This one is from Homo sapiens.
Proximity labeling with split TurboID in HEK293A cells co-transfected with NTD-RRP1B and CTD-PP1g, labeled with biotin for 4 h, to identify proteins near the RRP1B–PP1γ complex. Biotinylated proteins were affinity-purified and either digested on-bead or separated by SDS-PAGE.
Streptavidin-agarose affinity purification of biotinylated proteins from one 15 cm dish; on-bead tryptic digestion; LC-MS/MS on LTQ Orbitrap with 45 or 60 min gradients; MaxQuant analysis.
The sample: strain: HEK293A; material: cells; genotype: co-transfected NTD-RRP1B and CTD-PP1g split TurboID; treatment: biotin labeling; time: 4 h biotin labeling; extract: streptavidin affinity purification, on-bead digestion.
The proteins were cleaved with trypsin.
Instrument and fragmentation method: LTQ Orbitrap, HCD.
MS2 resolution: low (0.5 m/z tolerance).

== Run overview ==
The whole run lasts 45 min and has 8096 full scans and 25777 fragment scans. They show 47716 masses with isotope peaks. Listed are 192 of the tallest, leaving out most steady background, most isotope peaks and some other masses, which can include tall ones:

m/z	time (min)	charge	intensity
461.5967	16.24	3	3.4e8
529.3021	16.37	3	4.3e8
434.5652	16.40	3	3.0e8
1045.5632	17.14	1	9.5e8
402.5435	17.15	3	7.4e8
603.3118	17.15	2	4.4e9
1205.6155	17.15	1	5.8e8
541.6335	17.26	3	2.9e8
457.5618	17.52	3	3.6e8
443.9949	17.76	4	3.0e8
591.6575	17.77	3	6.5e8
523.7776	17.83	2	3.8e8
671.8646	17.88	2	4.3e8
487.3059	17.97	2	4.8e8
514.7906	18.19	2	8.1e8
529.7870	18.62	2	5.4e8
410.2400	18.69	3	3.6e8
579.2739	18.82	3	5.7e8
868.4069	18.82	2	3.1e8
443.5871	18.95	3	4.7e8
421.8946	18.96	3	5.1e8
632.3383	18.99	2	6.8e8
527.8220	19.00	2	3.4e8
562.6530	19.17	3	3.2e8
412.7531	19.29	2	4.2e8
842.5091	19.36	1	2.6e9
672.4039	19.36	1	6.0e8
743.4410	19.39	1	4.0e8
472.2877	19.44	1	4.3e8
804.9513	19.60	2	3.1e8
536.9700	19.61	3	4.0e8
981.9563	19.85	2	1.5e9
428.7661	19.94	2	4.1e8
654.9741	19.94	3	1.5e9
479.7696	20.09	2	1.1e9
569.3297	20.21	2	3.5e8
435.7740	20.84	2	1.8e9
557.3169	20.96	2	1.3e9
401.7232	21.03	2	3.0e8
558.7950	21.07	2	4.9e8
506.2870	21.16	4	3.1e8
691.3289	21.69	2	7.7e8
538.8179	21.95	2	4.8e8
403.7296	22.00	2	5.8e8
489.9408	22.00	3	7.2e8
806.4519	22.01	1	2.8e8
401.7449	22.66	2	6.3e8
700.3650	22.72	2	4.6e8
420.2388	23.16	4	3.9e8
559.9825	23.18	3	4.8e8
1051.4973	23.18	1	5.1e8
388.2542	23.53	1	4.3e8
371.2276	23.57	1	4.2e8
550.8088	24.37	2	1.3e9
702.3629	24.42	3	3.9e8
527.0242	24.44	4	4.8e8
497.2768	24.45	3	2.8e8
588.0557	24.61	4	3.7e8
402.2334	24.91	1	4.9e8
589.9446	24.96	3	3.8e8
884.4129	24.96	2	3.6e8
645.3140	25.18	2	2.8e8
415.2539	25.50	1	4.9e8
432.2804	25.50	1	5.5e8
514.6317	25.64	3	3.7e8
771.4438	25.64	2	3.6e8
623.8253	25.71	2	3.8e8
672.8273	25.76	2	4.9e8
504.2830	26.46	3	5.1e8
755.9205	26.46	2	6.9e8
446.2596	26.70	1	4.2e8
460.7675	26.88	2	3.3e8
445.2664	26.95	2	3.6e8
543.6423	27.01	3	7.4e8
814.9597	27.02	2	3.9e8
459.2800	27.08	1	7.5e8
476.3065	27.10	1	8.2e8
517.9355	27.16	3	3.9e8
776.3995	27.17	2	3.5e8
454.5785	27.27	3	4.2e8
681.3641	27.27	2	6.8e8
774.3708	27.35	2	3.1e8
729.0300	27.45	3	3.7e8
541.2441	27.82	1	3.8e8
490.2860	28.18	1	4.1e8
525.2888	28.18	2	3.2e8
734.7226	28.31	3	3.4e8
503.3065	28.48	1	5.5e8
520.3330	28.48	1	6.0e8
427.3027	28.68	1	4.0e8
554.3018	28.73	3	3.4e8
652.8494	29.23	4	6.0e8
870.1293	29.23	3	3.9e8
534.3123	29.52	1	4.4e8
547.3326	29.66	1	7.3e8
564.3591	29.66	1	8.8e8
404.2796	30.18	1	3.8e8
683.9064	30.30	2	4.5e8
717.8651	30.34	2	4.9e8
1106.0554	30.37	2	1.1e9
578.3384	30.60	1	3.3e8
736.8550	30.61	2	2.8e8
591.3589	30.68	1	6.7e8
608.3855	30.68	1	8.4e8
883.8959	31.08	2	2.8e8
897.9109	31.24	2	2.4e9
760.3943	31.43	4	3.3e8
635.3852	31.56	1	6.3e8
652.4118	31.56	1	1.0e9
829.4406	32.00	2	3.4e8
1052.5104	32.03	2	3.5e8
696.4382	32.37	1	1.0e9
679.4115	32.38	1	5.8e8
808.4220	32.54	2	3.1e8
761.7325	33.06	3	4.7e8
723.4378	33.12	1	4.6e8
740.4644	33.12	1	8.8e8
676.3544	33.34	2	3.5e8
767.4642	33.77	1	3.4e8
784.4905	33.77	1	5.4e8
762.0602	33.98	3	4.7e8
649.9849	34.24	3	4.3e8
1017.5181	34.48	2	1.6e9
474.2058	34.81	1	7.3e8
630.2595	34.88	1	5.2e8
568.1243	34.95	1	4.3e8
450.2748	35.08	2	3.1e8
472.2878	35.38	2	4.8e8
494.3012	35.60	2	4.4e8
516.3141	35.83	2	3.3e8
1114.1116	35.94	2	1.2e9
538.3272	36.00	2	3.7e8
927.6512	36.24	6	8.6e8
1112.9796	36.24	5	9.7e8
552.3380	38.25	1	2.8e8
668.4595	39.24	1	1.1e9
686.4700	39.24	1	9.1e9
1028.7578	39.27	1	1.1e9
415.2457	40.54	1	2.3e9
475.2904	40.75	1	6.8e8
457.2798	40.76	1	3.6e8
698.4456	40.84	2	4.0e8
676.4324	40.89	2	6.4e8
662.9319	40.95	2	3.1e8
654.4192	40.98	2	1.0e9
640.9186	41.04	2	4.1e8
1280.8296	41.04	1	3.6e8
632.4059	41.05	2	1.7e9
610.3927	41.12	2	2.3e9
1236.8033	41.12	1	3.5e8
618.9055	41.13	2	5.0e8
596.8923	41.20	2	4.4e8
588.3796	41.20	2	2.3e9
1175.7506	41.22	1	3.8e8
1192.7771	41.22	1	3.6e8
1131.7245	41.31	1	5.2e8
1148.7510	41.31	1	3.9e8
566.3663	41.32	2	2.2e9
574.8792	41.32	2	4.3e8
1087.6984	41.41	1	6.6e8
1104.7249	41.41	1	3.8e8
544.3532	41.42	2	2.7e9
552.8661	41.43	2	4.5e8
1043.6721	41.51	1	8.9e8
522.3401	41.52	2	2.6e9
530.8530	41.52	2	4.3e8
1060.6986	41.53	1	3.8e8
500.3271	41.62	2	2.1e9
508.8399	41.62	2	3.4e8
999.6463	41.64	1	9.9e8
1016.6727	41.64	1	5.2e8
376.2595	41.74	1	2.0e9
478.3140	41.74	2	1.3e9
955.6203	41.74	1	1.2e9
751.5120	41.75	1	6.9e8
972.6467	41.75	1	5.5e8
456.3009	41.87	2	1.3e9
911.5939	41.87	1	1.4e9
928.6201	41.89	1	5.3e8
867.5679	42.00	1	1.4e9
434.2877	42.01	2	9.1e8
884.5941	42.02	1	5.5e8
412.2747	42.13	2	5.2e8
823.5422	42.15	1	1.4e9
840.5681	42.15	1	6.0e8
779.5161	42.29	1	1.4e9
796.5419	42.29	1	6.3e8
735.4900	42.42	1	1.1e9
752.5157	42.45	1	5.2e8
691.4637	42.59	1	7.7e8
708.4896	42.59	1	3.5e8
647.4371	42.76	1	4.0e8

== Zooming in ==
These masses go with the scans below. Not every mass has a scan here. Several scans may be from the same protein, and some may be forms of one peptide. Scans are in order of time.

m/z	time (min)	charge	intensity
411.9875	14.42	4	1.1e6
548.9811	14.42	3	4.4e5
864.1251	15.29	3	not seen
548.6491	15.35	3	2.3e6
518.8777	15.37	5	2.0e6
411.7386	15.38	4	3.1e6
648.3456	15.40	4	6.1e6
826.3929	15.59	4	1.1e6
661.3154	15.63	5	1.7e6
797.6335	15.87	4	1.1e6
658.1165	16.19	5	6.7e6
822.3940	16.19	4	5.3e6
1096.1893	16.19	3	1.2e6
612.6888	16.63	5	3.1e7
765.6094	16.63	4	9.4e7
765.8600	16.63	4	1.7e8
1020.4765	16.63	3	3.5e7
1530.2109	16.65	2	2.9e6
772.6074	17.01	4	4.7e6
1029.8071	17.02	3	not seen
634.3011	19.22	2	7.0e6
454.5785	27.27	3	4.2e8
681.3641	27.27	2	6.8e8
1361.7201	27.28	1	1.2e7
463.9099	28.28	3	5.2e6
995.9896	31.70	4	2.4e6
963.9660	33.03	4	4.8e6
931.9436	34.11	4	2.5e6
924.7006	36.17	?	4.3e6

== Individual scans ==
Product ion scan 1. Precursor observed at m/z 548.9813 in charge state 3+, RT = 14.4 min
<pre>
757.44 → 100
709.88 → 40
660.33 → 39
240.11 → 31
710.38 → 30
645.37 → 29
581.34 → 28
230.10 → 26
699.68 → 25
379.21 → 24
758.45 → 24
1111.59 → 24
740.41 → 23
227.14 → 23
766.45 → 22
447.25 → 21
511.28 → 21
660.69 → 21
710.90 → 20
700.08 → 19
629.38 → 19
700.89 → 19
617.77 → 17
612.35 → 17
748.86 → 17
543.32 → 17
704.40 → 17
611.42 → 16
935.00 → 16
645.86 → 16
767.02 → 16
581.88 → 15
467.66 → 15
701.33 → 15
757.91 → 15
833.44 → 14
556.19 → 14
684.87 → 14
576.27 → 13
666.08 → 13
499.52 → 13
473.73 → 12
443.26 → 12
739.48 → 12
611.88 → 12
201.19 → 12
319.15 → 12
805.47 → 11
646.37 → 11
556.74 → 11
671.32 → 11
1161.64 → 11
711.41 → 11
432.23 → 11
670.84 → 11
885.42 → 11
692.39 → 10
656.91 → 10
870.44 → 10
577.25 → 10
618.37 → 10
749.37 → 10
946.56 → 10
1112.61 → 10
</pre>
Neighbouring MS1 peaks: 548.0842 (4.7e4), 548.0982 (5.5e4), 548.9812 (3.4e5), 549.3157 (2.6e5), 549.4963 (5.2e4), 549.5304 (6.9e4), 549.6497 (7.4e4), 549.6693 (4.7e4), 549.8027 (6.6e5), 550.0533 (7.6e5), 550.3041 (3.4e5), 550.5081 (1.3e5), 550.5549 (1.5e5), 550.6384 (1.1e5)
Sequence: LLEKTNLEKEKGSR, near certain
Peak assignments:
m/z 319.15: y3+
m/z 447.25: y4+
m/z 576.27: y5+
m/z 704.40: y6+
m/z 833.44: y7+
m/z 946.56: y8+
m/z 1161.64: y10+
m/z 581.34: y10++
m/z 645.37: y11++
m/z 709.88: y12++
m/z 766.45: y13++
m/z 227.14: b2+
m/z 692.39: b12++
m/z 757.44: y13-H2O++
m/z 473.73: y8++ or y12+++

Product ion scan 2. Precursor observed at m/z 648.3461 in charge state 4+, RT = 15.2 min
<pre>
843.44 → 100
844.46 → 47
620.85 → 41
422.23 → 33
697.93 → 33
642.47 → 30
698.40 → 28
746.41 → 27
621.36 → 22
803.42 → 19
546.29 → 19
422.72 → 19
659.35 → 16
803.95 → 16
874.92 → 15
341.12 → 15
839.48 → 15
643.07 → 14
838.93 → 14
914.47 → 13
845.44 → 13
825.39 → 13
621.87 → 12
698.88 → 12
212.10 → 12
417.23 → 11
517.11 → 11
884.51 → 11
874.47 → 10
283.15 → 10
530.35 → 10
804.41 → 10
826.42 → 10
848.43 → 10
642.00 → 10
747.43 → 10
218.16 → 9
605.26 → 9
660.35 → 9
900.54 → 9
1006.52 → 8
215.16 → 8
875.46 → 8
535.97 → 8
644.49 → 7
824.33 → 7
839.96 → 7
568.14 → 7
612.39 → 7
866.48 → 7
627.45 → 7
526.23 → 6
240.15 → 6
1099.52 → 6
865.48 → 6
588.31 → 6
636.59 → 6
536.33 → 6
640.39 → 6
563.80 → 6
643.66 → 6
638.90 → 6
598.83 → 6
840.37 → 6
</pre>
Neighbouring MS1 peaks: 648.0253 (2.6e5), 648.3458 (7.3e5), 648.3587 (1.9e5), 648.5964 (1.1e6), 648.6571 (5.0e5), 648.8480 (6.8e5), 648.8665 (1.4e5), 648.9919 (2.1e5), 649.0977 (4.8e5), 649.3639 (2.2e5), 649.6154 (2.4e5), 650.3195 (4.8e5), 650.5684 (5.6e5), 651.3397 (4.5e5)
Sequence: KKKHHLQPENPGPGGAAPSLEQNR, near certain
Peak assignments:
m/z 417.23: y3+
m/z 546.29: y4+
m/z 659.35: y5+
m/z 746.41: y6+
m/z 843.44: y7+
m/z 422.23: y7++
m/z 914.47: y8+
m/z 1099.52: y11+
m/z 598.83: y12++
m/z 627.45: y13++
m/z 900.54: b7+
m/z 563.80: b9++
m/z 620.85: b10++
m/z 697.93: b12++
m/z 517.11: b14+++
m/z 803.42: b15++
m/z 838.93: b16++
m/z 874.92: b17++
m/z 825.39: y7-H2O+
m/z 240.15: b2-NH3+
m/z 865.48: b17-H2O++
m/z 660.35: y5+ iso1
m/z 747.43: y6+ iso1
m/z 844.46: y7+ iso1

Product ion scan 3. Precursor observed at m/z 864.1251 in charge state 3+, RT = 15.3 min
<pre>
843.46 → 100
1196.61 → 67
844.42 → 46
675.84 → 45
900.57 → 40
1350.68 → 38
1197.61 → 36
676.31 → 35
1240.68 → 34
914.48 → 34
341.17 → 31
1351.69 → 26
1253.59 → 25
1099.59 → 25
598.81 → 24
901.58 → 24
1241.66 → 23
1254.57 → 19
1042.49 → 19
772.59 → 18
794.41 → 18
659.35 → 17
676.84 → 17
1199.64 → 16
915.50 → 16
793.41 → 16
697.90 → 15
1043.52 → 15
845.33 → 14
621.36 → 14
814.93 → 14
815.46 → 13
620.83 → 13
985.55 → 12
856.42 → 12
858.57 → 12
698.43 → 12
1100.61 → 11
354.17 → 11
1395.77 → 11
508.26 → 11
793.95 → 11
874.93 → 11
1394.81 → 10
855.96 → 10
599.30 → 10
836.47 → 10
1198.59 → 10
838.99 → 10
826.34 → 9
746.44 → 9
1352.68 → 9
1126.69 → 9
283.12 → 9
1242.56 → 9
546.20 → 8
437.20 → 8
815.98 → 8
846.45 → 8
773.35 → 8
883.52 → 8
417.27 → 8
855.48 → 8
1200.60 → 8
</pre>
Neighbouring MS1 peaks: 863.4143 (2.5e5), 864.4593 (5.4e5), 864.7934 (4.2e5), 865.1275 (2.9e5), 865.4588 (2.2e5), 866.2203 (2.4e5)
The same neutral mass as scan 2, in a different charge state and at about the same time. The peaks in common include scan 2's b17++, y3+, y4+, y5+, y7+, y8+, y11+ and y12++.
Sequence: KKKHHLQPENPGPGGAAPSLEQNR, near certain
Peak assignments:
m/z 417.27: y3+
m/z 546.20: y4+
m/z 659.35: y5+
m/z 843.46: y7+
m/z 914.48: y8+
m/z 985.55: y9+
m/z 1042.49: y10+
m/z 1099.59: y11+
m/z 1196.61: y12+
m/z 598.81: y12++
m/z 1253.59: y13+
m/z 1350.68: y14+
m/z 675.84: y14++
m/z 772.59: b6+
m/z 900.57: b7+
m/z 1126.69: b9+
m/z 1240.68: b10+
m/z 620.83: b10++
m/z 1394.81: b12+
m/z 697.90: b12++
m/z 838.99: b16++
m/z 874.93: b17++
m/z 883.52: b7-NH3+
m/z 794.41: b15-H2O++
m/z 1199.64: b23-H2O++
m/z 746.44: y6+ or b13++
m/z 844.42: y7+ iso1
m/z 901.58: b7+ iso1
m/z 915.50: y8+ iso1
m/z 1043.52: y10+ iso1
m/z 1100.61: y11+ iso1
m/z 1197.61: y12+ iso1
m/z 1241.66: b10+ iso1
m/z 1254.57: y13+ iso1
m/z 1351.69: y14+ iso1
m/z 1395.77: b12+ iso1

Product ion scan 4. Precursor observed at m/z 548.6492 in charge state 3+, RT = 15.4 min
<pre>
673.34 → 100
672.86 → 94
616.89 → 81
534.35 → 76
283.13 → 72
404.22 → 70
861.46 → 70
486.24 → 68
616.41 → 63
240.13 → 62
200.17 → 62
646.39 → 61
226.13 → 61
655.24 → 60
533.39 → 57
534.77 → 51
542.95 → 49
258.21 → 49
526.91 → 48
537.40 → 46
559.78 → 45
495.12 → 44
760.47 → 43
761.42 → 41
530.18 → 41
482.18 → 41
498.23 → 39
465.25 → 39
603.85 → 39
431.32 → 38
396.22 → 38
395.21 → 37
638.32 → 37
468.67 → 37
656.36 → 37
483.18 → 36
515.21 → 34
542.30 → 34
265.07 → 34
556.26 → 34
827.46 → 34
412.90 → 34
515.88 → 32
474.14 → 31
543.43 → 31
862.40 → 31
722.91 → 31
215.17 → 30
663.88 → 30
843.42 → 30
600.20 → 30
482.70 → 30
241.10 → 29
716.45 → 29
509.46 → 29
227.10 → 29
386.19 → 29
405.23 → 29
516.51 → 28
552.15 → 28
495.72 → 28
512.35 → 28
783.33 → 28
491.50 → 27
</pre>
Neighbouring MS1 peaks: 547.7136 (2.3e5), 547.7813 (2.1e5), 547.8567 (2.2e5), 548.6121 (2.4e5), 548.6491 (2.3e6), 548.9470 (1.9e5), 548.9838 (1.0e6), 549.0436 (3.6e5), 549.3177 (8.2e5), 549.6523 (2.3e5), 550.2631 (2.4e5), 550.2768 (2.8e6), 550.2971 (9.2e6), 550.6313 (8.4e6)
Sequence: GNKLLEKTNLEKEK, near certain
Peak assignments:
m/z 404.22: y3+
m/z 533.39: y4+
m/z 646.39: y5+
m/z 760.47: y6+
m/z 861.46: y7+
m/z 431.32: y7++
m/z 495.72: y8++
m/z 559.78: y9++
m/z 616.41: y10++
m/z 672.86: y11++
m/z 783.33: b7+
m/z 556.26: b10++
m/z 386.19: y3-H2O+
m/z 843.42: y7-H2O+
m/z 542.95: precursor-H2O+++
m/z 862.40: y7+ iso1

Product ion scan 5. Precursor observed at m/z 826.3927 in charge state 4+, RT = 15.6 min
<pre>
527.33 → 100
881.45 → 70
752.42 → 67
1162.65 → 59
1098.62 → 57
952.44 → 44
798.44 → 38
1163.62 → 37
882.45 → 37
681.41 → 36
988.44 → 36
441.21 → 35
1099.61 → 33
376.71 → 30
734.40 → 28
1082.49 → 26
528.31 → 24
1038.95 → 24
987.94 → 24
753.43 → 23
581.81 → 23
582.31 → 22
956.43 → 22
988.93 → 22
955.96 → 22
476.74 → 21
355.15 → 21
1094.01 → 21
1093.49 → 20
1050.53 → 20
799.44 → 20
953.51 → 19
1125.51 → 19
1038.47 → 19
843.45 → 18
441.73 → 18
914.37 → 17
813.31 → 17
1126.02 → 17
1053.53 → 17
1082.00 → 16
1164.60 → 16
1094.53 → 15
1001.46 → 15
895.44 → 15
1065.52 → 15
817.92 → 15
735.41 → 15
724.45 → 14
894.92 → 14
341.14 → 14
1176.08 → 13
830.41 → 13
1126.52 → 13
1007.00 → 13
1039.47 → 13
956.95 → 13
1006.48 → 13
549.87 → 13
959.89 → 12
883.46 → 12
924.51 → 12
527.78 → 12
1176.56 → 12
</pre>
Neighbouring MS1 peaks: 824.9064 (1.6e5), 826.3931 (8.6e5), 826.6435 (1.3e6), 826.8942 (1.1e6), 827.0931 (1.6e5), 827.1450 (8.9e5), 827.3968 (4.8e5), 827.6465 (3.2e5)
Sequence: ARVAEPGAEATSSTGEESGSEHPPAVPM[+15.9949]HNKR, very likely
Peak assignments:
m/z 798.44: y6+
m/z 1065.52: y9+
m/z 1162.65: y10+
m/z 581.81: y10++
m/z 988.44: y18++
m/z 1038.47: y19++
m/z 1082.49: y20++
m/z 1125.51: y21++
m/z 1176.08: y22++
m/z 527.33: b5+
m/z 681.41: b7+
m/z 752.42: b8+
m/z 376.71: b8++
m/z 881.45: b9+
m/z 441.21: b9++
m/z 952.44: b10+
m/z 476.74: b10++
m/z 1053.53: b11+
m/z 734.40: b8-H2O+
m/z 724.45: a8+
m/z 924.51: a10+
m/z 753.43: b8+ iso1
m/z 799.44: y6+ iso1
m/z 882.45: b9+ iso1
m/z 953.51: b10+ iso1
m/z 1163.62: y10+ iso1

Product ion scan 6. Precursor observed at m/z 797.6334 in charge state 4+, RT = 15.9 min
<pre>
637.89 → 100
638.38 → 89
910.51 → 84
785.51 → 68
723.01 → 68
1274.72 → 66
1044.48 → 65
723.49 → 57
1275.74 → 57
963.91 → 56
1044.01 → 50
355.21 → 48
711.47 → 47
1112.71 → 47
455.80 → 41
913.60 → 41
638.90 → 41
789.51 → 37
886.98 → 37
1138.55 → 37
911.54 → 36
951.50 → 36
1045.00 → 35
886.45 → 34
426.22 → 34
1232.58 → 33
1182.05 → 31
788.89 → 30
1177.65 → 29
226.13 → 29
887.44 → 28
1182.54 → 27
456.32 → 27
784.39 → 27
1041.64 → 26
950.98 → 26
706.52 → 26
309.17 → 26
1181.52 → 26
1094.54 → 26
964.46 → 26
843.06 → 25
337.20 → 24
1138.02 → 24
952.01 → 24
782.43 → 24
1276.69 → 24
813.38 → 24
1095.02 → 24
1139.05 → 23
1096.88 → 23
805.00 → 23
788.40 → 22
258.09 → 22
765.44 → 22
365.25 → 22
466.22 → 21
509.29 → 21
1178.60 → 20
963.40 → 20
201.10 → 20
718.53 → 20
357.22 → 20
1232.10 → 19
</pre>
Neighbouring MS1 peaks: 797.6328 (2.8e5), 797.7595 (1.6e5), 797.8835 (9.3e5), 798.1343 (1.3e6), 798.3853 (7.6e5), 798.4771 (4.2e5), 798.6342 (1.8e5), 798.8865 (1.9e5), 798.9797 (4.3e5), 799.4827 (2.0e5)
Sequence: VAEPGAEATSSTGEESGSEHPPAVPMHNKRK, near certain
Peak assignments:
m/z 813.38: y6+
m/z 910.51: y7+
m/z 455.80: y7++
m/z 1177.65: y10+
m/z 1274.72: y11+
m/z 637.89: y11++
m/z 706.52: y12++
m/z 843.06: y15++
m/z 886.45: y16++
m/z 950.98: y17++
m/z 1044.48: y19++
m/z 1094.54: y20++
m/z 1138.02: y21++
m/z 1182.05: y22++
m/z 788.40: y22+++
m/z 1232.58: y23++
m/z 963.91: y28+++
m/z 913.60: b10+
m/z 911.54: y7+ iso1
m/z 1178.60: y10+ iso1
m/z 1275.74: y11+ iso1

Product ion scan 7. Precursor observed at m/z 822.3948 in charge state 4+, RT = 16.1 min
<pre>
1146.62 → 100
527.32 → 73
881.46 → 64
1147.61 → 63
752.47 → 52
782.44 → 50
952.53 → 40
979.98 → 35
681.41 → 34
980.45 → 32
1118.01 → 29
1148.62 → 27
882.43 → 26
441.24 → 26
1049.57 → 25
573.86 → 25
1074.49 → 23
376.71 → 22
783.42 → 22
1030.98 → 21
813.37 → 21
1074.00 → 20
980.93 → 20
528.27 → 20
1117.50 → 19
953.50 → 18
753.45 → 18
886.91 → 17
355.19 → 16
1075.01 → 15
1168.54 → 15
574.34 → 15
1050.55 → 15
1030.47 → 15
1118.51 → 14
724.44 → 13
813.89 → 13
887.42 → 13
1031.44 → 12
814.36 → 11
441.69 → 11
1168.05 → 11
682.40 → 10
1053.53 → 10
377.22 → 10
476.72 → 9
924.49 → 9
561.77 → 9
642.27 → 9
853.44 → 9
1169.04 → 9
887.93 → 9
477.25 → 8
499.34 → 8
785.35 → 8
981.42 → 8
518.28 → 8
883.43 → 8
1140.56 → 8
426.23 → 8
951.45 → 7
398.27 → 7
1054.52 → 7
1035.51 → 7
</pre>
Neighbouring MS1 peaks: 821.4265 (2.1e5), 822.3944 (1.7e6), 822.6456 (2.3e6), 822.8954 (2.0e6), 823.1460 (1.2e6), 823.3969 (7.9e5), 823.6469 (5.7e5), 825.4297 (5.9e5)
Against scan 5, this peptide measures about 15.99 Da lighter. Recurring here: that scan's b5+, b7+, b8+, b8++ and b11+. Shifted by that mass, divided by the ion's charge: that scan's y6+ to 782.44, y9+ to 1049.57, y10+ to 1146.62, y10++ to 573.86, y18++ to 979.98.
Sequence: ARVAEPGAEATSSTGEESGSEHPPAVPMHNKR, near certain
Peak assignments:
m/z 782.44: y6+
m/z 1049.57: y9+
m/z 1146.62: y10+
m/z 573.86: y10++
m/z 886.91: y16++
m/z 951.45: y17++
m/z 979.98: y18++
m/z 1030.98: y19++
m/z 1074.49: y20++
m/z 1118.01: y21++
m/z 398.27: b4+
m/z 527.32: b5+
m/z 681.41: b7+
m/z 752.47: b8+
m/z 376.71: b8++
m/z 1053.53: b11+
m/z 1140.56: b12+
m/z 1035.51: b11-H2O+
m/z 499.34: a5+
m/z 724.44: a8+
m/z 853.44: a9+
m/z 924.49: a10+
m/z 441.24: b9++ or y7++
m/z 476.72: b10++ or y8++
m/z 881.46: y7+ or b9+
m/z 952.53: y8+ or b10+
m/z 1168.05: b24++ or y22++
m/z 528.27: b5+ iso1
m/z 682.40: b7+ iso1
m/z 753.45: b8+ iso1
m/z 783.42: y6+ iso1
m/z 1050.55: y9+ iso1
m/z 1054.52: b11+ iso1
m/z 1147.61: y10+ iso1

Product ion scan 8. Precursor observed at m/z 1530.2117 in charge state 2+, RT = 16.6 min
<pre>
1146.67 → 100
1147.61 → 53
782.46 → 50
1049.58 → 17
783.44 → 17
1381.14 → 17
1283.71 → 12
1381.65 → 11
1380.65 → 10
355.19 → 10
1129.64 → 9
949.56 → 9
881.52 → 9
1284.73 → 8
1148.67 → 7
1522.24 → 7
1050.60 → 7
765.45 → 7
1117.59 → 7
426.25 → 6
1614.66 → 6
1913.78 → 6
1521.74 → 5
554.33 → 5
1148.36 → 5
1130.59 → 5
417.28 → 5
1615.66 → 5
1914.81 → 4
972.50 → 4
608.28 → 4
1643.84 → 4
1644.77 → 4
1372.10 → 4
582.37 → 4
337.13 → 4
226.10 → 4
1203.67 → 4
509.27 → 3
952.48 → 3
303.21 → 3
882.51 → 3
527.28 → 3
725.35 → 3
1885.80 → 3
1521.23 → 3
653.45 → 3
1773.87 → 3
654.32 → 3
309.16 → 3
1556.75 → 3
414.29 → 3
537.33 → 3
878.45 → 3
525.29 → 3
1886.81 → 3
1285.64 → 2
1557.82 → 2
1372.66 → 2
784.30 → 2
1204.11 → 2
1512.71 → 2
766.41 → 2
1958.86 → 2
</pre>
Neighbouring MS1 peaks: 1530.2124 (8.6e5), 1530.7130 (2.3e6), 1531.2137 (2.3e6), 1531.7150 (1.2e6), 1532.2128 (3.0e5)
Relative to scan 6, this peptide measures about 128.10 Da lighter. Moved by the same mass, divided by the ion's charge: scan 6's y7+ to 782.46 (y6+ here), y10+ to 1049.58 (y9+ here), y11+ to 1146.67 (y10+ here), y22++ to 1117.59 (y21++ here).
Sequence: VAEPGAEATSSTGEESGSEHPPAVPMHNKR, near certain
Peak assignments:
m/z 303.21: y2+
m/z 417.28: y3+
m/z 554.33: y4+
m/z 782.46: y6+
m/z 881.52: y7+
m/z 952.48: y8+
m/z 1049.58: y9+
m/z 1146.67: y10+
m/z 1283.71: y11+
m/z 1556.75: y14+
m/z 1643.84: y15+
m/z 1958.86: y18+
m/z 1117.59: y21++
m/z 1203.67: y23++
m/z 1380.65: y27++
m/z 525.29: b6+
m/z 654.32: b7+
m/z 725.35: b8+
m/z 1913.78: b20+
m/z 537.33: y4-NH3+
m/z 765.45: y6-NH3+
m/z 1129.64: y10-NH3+
m/z 426.25: a5+
m/z 972.50: a11+
m/z 1885.80: a20+
m/z 1521.23: precursor-H2O++
m/z 766.41: y6-NH3+ iso1
m/z 783.44: y6+ iso1
m/z 882.51: y7+ iso1
m/z 1050.60: y9+ iso1
m/z 1147.61: y10+ iso1
m/z 1284.73: y11+ iso1
m/z 1557.82: y14+ iso1
m/z 1644.77: y15+ iso1
m/z 1914.81: b20+ iso1

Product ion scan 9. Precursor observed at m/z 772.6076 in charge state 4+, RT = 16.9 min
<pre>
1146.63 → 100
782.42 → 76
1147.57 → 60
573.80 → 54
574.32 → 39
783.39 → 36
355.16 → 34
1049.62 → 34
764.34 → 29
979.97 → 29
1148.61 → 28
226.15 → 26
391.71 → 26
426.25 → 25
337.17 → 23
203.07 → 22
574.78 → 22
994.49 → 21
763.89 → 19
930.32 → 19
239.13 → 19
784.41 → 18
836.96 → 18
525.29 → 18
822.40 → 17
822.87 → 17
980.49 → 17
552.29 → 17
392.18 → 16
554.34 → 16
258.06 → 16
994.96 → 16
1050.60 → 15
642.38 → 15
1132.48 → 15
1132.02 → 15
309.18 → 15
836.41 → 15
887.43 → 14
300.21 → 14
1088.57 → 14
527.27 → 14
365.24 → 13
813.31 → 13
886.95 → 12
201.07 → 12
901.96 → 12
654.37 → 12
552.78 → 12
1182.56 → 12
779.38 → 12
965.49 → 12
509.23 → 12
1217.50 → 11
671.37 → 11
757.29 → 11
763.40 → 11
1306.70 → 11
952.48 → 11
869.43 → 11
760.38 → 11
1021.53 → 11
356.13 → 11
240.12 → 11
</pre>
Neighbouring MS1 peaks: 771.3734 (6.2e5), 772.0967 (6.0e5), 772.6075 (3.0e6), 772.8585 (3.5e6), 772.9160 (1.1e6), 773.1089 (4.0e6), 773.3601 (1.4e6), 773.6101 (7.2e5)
Sequence: VAEPGAEATSS[+27.9949]TGEESGSEHPPAVPMHNKR, long shot; else VAEPGAEATS[+27.9949]STGEESGSEHPPAVPMHNKR, long shot; else VAEPGAEAT[+27.9949]SSTGEESGSEHPPAVPMHNKR, long shot; else VAEPGAEATSST[+27.9949]GEESGSEHPPAVPMHNKR, long shot
Peak assignments under the best match:
m/z 554.34: y4+
m/z 782.42: y6+
m/z 391.71: y6++
m/z 952.48: y8+
m/z 1049.62: y9+
m/z 1146.63: y10+
m/z 573.80: y10++
m/z 642.38: y11++
m/z 822.40: y15++
m/z 886.95: y16++
m/z 979.97: y18++
m/z 1217.50: y23++
m/z 930.32: y27+++
m/z 300.21: b3+
m/z 525.29: b6+
m/z 654.37: b7+
m/z 764.34: y6-H2O+
m/z 426.25: a5+
m/z 783.39: y6+ iso1
m/z 1050.60: y9+ iso1
m/z 1147.57: y10+ iso1

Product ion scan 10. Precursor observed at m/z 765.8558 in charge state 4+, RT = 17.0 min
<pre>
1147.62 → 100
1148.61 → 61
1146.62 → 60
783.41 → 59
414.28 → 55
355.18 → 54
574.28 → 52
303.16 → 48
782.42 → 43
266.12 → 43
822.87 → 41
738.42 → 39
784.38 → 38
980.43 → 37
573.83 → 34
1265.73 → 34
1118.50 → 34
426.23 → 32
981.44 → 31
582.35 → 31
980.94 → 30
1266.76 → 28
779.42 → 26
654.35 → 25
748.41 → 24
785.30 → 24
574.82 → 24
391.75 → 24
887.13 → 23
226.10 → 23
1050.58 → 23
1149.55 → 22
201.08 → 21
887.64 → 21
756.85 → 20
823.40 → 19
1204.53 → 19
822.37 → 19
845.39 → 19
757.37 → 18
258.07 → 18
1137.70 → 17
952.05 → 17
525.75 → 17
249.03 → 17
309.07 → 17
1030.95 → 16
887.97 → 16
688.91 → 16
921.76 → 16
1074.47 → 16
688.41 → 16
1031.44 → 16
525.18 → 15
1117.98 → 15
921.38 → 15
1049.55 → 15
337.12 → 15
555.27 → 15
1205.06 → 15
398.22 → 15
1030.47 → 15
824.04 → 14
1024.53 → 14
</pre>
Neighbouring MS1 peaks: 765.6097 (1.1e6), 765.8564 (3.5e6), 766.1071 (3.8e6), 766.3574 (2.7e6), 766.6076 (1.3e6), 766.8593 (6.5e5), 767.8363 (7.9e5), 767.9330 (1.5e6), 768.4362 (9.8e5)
Relative to scan 8, this peptide measures about 0.99 Da heavier. Recurring here: that scan's b6+, b7+ and y2+.
Sequence: VAEPGAEATSSTGEESGSEHPPAVPMHN[+0.9840]KR, very likely
Peak assignments:
m/z 303.16: y2+
m/z 555.27: y4+
m/z 783.41: y6+
m/z 1050.58: y9+
m/z 525.75: y9++
m/z 1147.62: y10+
m/z 574.28: y10++
m/z 822.87: y15++
m/z 887.64: y16++
m/z 952.05: y17++
m/z 980.43: y18++
m/z 1030.95: y19++
m/z 1074.47: y20++
m/z 1118.50: y21++
m/z 1204.53: y23++
m/z 921.38: y27+++
m/z 525.18: b6+
m/z 654.35: b7+
m/z 779.42: y14++ or y22+++
m/z 784.38: y6+ iso1
m/z 1148.61: y10+ iso1

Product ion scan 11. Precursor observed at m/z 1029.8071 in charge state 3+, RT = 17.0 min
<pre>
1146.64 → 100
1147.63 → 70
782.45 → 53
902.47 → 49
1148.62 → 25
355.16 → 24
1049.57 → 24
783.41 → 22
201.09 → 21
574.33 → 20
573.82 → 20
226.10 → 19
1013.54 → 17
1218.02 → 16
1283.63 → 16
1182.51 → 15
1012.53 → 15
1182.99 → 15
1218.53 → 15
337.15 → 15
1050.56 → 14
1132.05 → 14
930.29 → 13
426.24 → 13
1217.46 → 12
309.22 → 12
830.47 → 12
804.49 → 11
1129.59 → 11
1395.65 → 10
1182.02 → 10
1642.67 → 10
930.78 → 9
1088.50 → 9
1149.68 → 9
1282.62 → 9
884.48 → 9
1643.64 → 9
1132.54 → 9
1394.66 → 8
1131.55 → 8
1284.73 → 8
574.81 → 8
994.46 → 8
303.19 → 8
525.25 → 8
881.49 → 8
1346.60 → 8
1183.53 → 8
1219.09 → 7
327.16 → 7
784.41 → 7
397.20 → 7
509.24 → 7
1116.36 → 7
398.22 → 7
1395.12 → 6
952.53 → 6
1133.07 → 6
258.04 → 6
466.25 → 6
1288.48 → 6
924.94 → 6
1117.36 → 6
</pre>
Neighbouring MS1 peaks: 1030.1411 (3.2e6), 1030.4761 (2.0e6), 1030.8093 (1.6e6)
Sequence: VAEPGAEATS[+27.9949]STGEESGSEHPPAVPMHNKR, long shot; else VAEPGAEATSS[+27.9949]TGEESGSEHPPAVPMHNKR, long shot; else VAEPGAEATSSTGEESGS[+27.9949]EHPPAVPMHNKR, long shot; else VAEPGAEATSSTGEES[+27.9949]GSEHPPAVPMHNKR, long shot
Peak assignments under the best match:
m/z 303.19: y2+
m/z 782.45: y6+
m/z 881.49: y7+
m/z 952.53: y8+
m/z 1049.57: y9+
m/z 1146.64: y10+
m/z 573.82: y10++
m/z 1283.63: y11+
m/z 1131.55: y21++
m/z 1182.51: y22++
m/z 1218.02: y23++
m/z 1346.60: y26++
m/z 1395.12: y27++
m/z 930.29: y27+++
m/z 397.20: b4+
m/z 525.25: b6+
m/z 902.47: b19++
m/z 1395.65: y12-NH3+
m/z 426.24: a5+
m/z 1129.59: b12+ or y10-NH3+
m/z 783.41: y6+ iso1
m/z 1050.56: y9+ iso1
m/z 1147.63: y10+ iso1
m/z 1284.73: y11+ iso1

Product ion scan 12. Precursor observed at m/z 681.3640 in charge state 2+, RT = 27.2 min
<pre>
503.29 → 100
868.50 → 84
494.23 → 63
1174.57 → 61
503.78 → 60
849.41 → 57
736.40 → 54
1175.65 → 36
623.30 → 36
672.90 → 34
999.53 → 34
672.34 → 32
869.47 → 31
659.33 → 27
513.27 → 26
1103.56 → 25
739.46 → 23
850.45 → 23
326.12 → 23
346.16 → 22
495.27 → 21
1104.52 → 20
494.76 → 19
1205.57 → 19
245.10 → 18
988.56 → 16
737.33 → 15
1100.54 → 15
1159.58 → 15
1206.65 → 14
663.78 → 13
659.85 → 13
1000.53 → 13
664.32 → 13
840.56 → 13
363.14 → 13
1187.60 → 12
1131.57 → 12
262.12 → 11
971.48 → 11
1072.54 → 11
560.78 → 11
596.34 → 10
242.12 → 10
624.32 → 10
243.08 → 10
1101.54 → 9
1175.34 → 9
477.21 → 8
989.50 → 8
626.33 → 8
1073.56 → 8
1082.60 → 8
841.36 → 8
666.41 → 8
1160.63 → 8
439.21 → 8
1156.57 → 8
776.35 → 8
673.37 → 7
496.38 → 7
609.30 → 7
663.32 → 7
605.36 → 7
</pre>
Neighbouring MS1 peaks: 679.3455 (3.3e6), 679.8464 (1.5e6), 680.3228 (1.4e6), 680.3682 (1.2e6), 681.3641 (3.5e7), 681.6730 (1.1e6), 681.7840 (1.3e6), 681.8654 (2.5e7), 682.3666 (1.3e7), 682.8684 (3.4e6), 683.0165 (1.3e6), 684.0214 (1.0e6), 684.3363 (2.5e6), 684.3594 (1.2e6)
Sequence: AVADRLLEMTSR, near certain
Peak assignments:
m/z 262.12: y2+
m/z 363.14: y3+
m/z 494.23: y4+
m/z 623.30: y5+
m/z 736.40: y6+
m/z 849.41: y7+
m/z 503.29: y8++
m/z 560.78: y9++
m/z 596.34: y10++
m/z 242.12: b3+
m/z 513.27: b5+
m/z 626.33: b6+
m/z 739.46: b7+
m/z 868.50: b8+
m/z 999.53: b9+
m/z 1100.54: b10+
m/z 1187.60: b11+
m/z 245.10: y2-NH3+
m/z 346.16: y3-NH3+
m/z 477.21: y4-NH3+
m/z 605.36: y5-H2O+
m/z 988.56: y8-NH3+
m/z 1103.56: y9-NH3+
m/z 1174.57: y10-NH3+
m/z 609.30: b6-NH3+
m/z 1082.60: b10-H2O+
m/z 1159.58: a11+
m/z 672.34: precursor-H2O++
m/z 624.32: y5+ iso1
m/z 737.33: y6+ iso1
m/z 869.47: b8+ iso1
m/z 989.50: y8-NH3+ iso1
m/z 1000.53: b9+ iso1
m/z 1101.54: b10+ iso1
m/z 1104.52: y9-NH3+ iso1

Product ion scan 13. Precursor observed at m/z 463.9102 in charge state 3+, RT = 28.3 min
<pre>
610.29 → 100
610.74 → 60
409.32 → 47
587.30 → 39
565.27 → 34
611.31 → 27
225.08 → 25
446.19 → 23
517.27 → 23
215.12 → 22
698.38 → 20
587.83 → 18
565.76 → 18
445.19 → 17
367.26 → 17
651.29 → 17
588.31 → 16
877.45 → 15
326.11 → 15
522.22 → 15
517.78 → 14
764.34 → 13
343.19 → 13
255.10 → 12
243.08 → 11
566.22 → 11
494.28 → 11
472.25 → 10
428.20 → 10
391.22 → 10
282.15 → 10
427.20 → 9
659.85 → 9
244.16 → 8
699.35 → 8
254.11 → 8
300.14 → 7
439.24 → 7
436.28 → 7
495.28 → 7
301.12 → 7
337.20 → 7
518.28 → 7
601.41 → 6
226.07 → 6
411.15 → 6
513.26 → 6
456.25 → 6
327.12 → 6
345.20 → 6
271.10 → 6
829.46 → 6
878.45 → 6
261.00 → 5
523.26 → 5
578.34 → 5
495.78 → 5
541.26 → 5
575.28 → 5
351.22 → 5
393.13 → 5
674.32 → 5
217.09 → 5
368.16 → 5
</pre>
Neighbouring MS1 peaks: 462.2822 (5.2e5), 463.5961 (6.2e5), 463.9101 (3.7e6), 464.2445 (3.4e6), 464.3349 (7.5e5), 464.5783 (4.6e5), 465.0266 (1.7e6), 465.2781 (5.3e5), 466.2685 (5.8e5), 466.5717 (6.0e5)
Relative to scan 12, the neutral mass is about 28.00 Da heavier. Shared peaks include scan 12's b5+. Shifted by that mass: that scan's y3+ to 391.22, y4+ to 522.22, y5+ to 651.29, y6+ to 764.34, y7+ to 877.45.
Sequence: AVADRLLEMT[+27.9949]SR, toss-up; else AVADRLLEMTS[+27.9949]R, long shot
Peak assignments under the best match:
m/z 391.22: y3+
m/z 522.22: y4+
m/z 651.29: y5+
m/z 326.11: y5++
m/z 764.34: y6+
m/z 877.45: y7+
m/z 439.24: y7++
m/z 517.27: y8++
m/z 610.29: y10++
m/z 659.85: y11++
m/z 513.26: b5+
m/z 565.27: b10++
m/z 523.26: y4+ iso1
m/z 878.45: y7+ iso1

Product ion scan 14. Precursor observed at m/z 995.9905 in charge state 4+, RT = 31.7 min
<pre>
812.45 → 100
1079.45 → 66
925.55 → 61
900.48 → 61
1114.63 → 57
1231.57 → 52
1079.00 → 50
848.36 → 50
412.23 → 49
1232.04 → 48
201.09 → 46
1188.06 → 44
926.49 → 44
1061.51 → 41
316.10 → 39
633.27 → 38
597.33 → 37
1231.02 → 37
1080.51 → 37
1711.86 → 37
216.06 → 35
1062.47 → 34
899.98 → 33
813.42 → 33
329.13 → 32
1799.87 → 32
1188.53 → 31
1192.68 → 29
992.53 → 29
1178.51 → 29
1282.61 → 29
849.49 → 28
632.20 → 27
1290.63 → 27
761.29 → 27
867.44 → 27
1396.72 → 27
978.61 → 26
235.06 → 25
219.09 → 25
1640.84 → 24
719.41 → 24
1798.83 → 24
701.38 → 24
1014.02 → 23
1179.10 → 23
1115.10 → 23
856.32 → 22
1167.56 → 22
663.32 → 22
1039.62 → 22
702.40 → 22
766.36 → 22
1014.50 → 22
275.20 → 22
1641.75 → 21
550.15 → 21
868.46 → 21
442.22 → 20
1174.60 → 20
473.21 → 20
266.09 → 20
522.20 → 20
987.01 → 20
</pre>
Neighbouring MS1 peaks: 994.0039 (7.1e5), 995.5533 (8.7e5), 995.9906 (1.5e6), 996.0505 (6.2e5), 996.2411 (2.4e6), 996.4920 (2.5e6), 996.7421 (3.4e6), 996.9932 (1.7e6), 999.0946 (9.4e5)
Sequence: KFQDLSEGSSISQLSFAEDISADEDDQILSQGKHKK, near certain
Peak assignments:
m/z 275.20: y2+
m/z 412.23: y3+
m/z 597.33: y5+
m/z 812.45: y7+
m/z 925.55: y8+
m/z 1396.72: y12+
m/z 1640.84: y14+
m/z 1711.86: y15+
m/z 856.32: y15++
m/z 1798.83: y16+
m/z 899.98: y16++
m/z 1014.02: y18++
m/z 1079.00: y19++
m/z 1188.06: y21++
m/z 1231.57: y22++
m/z 632.20: b5+
m/z 719.41: b6+
m/z 848.36: b7+
m/z 992.53: b9+
m/z 1079.45: b10+
m/z 1192.68: b11+
m/z 761.29: b14++
m/z 1178.51: y21-H2O++
m/z 701.38: b6-H2O+
m/z 1174.60: b11-H2O+
m/z 813.42: y7+ iso1
m/z 849.49: b7+ iso1
m/z 926.49: y8+ iso1
m/z 1080.51: b10+ iso1
m/z 1641.75: y14+ iso1
m/z 1799.87: y16+ iso1

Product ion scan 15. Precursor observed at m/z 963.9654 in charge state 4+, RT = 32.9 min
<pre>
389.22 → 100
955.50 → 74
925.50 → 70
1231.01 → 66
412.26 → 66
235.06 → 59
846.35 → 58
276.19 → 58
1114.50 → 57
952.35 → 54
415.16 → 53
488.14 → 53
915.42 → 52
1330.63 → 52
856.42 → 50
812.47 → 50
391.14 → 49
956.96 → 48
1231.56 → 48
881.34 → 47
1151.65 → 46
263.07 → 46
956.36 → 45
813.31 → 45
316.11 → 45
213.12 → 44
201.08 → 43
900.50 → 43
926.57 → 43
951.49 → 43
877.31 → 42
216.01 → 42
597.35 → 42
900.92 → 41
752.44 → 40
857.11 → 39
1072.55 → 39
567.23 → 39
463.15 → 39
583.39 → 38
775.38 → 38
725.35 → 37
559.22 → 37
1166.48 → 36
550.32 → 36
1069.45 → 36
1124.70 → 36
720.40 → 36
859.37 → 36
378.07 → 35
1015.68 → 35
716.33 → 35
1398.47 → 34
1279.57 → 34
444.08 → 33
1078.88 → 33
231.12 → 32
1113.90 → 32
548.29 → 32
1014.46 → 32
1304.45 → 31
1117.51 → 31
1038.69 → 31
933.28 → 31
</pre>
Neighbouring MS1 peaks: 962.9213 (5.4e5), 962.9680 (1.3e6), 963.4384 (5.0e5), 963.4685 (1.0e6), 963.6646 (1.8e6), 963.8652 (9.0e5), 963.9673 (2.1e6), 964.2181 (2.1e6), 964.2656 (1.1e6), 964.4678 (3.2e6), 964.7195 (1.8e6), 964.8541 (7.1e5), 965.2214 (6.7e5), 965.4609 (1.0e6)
Against scan 14, the neutral mass is about 128.10 Da lighter. The peaks in common include scan 14's y3+, y5+, y7+, y8+, y18++ and y19++. Shifted by that mass: that scan's b7+ to 720.40 (b6+ here), b10+ to 951.49 (b9+ here).
Sequence: FQDLSEGSSISQLSFAEDISADEDDQILSQGKHKK, near certain
Peak assignments:
m/z 412.26: y3+
m/z 597.35: y5+
m/z 725.35: y6+
m/z 812.47: y7+
m/z 925.50: y8+
m/z 1038.69: y9+
m/z 956.96: y17++
m/z 1014.46: y18++
m/z 1078.88: y19++
m/z 1114.50: y20++
m/z 1231.01: y22++
m/z 1117.51: y31+++
m/z 276.19: b2+
m/z 391.14: b3+
m/z 720.40: b6+
m/z 951.49: b9+
m/z 1279.57: b12+
m/z 926.57: y8+ iso1

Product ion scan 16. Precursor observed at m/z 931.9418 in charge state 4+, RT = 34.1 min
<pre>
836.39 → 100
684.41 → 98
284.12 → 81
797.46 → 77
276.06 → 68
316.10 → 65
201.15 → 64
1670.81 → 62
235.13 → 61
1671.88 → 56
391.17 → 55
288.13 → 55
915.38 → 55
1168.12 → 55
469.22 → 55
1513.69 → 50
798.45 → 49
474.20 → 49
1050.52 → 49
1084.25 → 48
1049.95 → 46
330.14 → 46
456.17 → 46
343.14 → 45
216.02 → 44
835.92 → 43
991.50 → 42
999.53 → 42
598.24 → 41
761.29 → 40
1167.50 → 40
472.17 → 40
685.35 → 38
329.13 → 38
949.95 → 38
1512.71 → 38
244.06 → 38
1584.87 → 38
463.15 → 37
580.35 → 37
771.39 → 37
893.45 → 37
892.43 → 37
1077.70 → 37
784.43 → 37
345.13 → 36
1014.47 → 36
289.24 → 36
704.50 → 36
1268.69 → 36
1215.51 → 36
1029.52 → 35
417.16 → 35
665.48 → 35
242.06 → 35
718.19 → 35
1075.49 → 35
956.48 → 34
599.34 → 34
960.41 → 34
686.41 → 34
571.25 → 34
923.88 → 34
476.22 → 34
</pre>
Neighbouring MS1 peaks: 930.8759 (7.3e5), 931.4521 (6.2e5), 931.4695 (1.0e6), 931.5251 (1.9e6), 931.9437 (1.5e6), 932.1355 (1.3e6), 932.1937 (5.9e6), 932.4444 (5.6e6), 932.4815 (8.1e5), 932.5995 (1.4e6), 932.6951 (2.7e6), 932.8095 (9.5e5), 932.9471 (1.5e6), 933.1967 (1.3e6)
Compared with scan 15, this peptide measures about 128.09 Da lighter. The peaks in common include scan 15's b2+ and b3+. Moved by the same mass, divided by the ion's charge: scan 15's y3+ to 284.12 (y2+ here), y5+ to 469.22 (y4+ here), y7+ to 684.41 (y6+ here), y8+ to 797.46 (y7+ here), y18++ to 949.95 (y17++ here).
Sequence: FQDLSEGSSISQLSFAEDISADEDDQILSQGKHK, very likely
Peak assignments:
m/z 284.12: y2+
m/z 469.22: y4+
m/z 684.41: y6+
m/z 797.46: y7+
m/z 1268.69: y11+
m/z 1512.71: y13+
m/z 1670.81: y15+
m/z 949.95: y17++
m/z 1014.47: y18++
m/z 1049.95: y19++
m/z 1167.50: y21++
m/z 276.06: b2+
m/z 391.17: b3+
m/z 685.35: y6+ iso1
m/z 798.45: y7+ iso1
m/z 1671.88: y15+ iso1

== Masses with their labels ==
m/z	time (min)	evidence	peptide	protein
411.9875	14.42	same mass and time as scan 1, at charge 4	LLEKTNLEKEKGSR	RRP1B
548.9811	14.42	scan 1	LLEKTNLEKEKGSR	RRP1B
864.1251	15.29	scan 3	KKKHHLQPENPGPGGAAPSLEQNR	RRP1B
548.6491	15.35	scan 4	GNKLLEKTNLEKEK	RRP1B
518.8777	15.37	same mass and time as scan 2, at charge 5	KKKHHLQPENPGPGGAAPSLEQNR	RRP1B
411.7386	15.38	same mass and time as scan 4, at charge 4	GNKLLEKTNLEKEK	RRP1B
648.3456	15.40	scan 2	KKKHHLQPENPGPGGAAPSLEQNR	RRP1B
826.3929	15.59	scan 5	ARVAEPGAEATSSTGEESGSEHPPAVPM[+15.9949]HNKR	RRP1B
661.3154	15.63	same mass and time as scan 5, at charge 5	ARVAEPGAEATSSTGEESGSEHPPAVPM[+15.9949]HNKR	RRP1B
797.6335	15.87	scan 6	VAEPGAEATSSTGEESGSEHPPAVPMHNKRK	RRP1B
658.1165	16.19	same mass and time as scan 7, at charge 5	ARVAEPGAEATSSTGEESGSEHPPAVPMHNKR	RRP1B
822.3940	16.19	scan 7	ARVAEPGAEATSSTGEESGSEHPPAVPMHNKR	RRP1B
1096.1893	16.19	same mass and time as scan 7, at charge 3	ARVAEPGAEATSSTGEESGSEHPPAVPMHNKR	RRP1B
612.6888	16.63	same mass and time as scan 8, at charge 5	VAEPGAEATSSTGEESGSEHPPAVPMHNKR	RRP1B
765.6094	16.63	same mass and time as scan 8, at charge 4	VAEPGAEATSSTGEESGSEHPPAVPMHNKR	RRP1B
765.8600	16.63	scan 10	VAEPGAEATSSTGEESGSEHPPAVPMHN[+0.9840]KR	RRP1B
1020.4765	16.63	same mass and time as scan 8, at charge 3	VAEPGAEATSSTGEESGSEHPPAVPMHNKR	RRP1B
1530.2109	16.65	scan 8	VAEPGAEATSSTGEESGSEHPPAVPMHNKR	RRP1B
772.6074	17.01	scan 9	VAEPGAEATSS[+27.9949]TGEESGSEHPPAVPMHNKR (only a guess)	RRP1B, if the peptide is right
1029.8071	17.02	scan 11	VAEPGAEATS[+27.9949]STGEESGSEHPPAVPMHNKR (only a guess)	RRP1B, if the peptide is right
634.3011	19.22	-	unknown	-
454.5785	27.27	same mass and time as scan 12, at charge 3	AVADRLLEMTSR	RRP1B
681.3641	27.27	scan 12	AVADRLLEMTSR	RRP1B
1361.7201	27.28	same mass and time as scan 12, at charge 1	AVADRLLEMTSR	RRP1B
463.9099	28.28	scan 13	AVADRLLEMT[+27.9949]SR (site uncertain)	RRP1B
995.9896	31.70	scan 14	KFQDLSEGSSISQLSFAEDISADEDDQILSQGKHKK	RRP1B
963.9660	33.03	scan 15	FQDLSEGSSISQLSFAEDISADEDDQILSQGKHKK	RRP1B
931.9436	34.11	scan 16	FQDLSEGSSISQLSFAEDISADEDDQILSQGKHK	RRP1B
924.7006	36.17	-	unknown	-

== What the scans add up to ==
- Scans 1, 2, 3, 4, 5, 6, 7, 8, 10, 12, 13, 14, 15 and 16: 10 peptides of Ribosomal RNA processing protein 1 homolog B (RRP1B, Q14684). These scans cover residues 302-313, 330-365, 367-383, 404-427 and 441-473 of its 758 residues. Scans 9 and 11 may belong here too.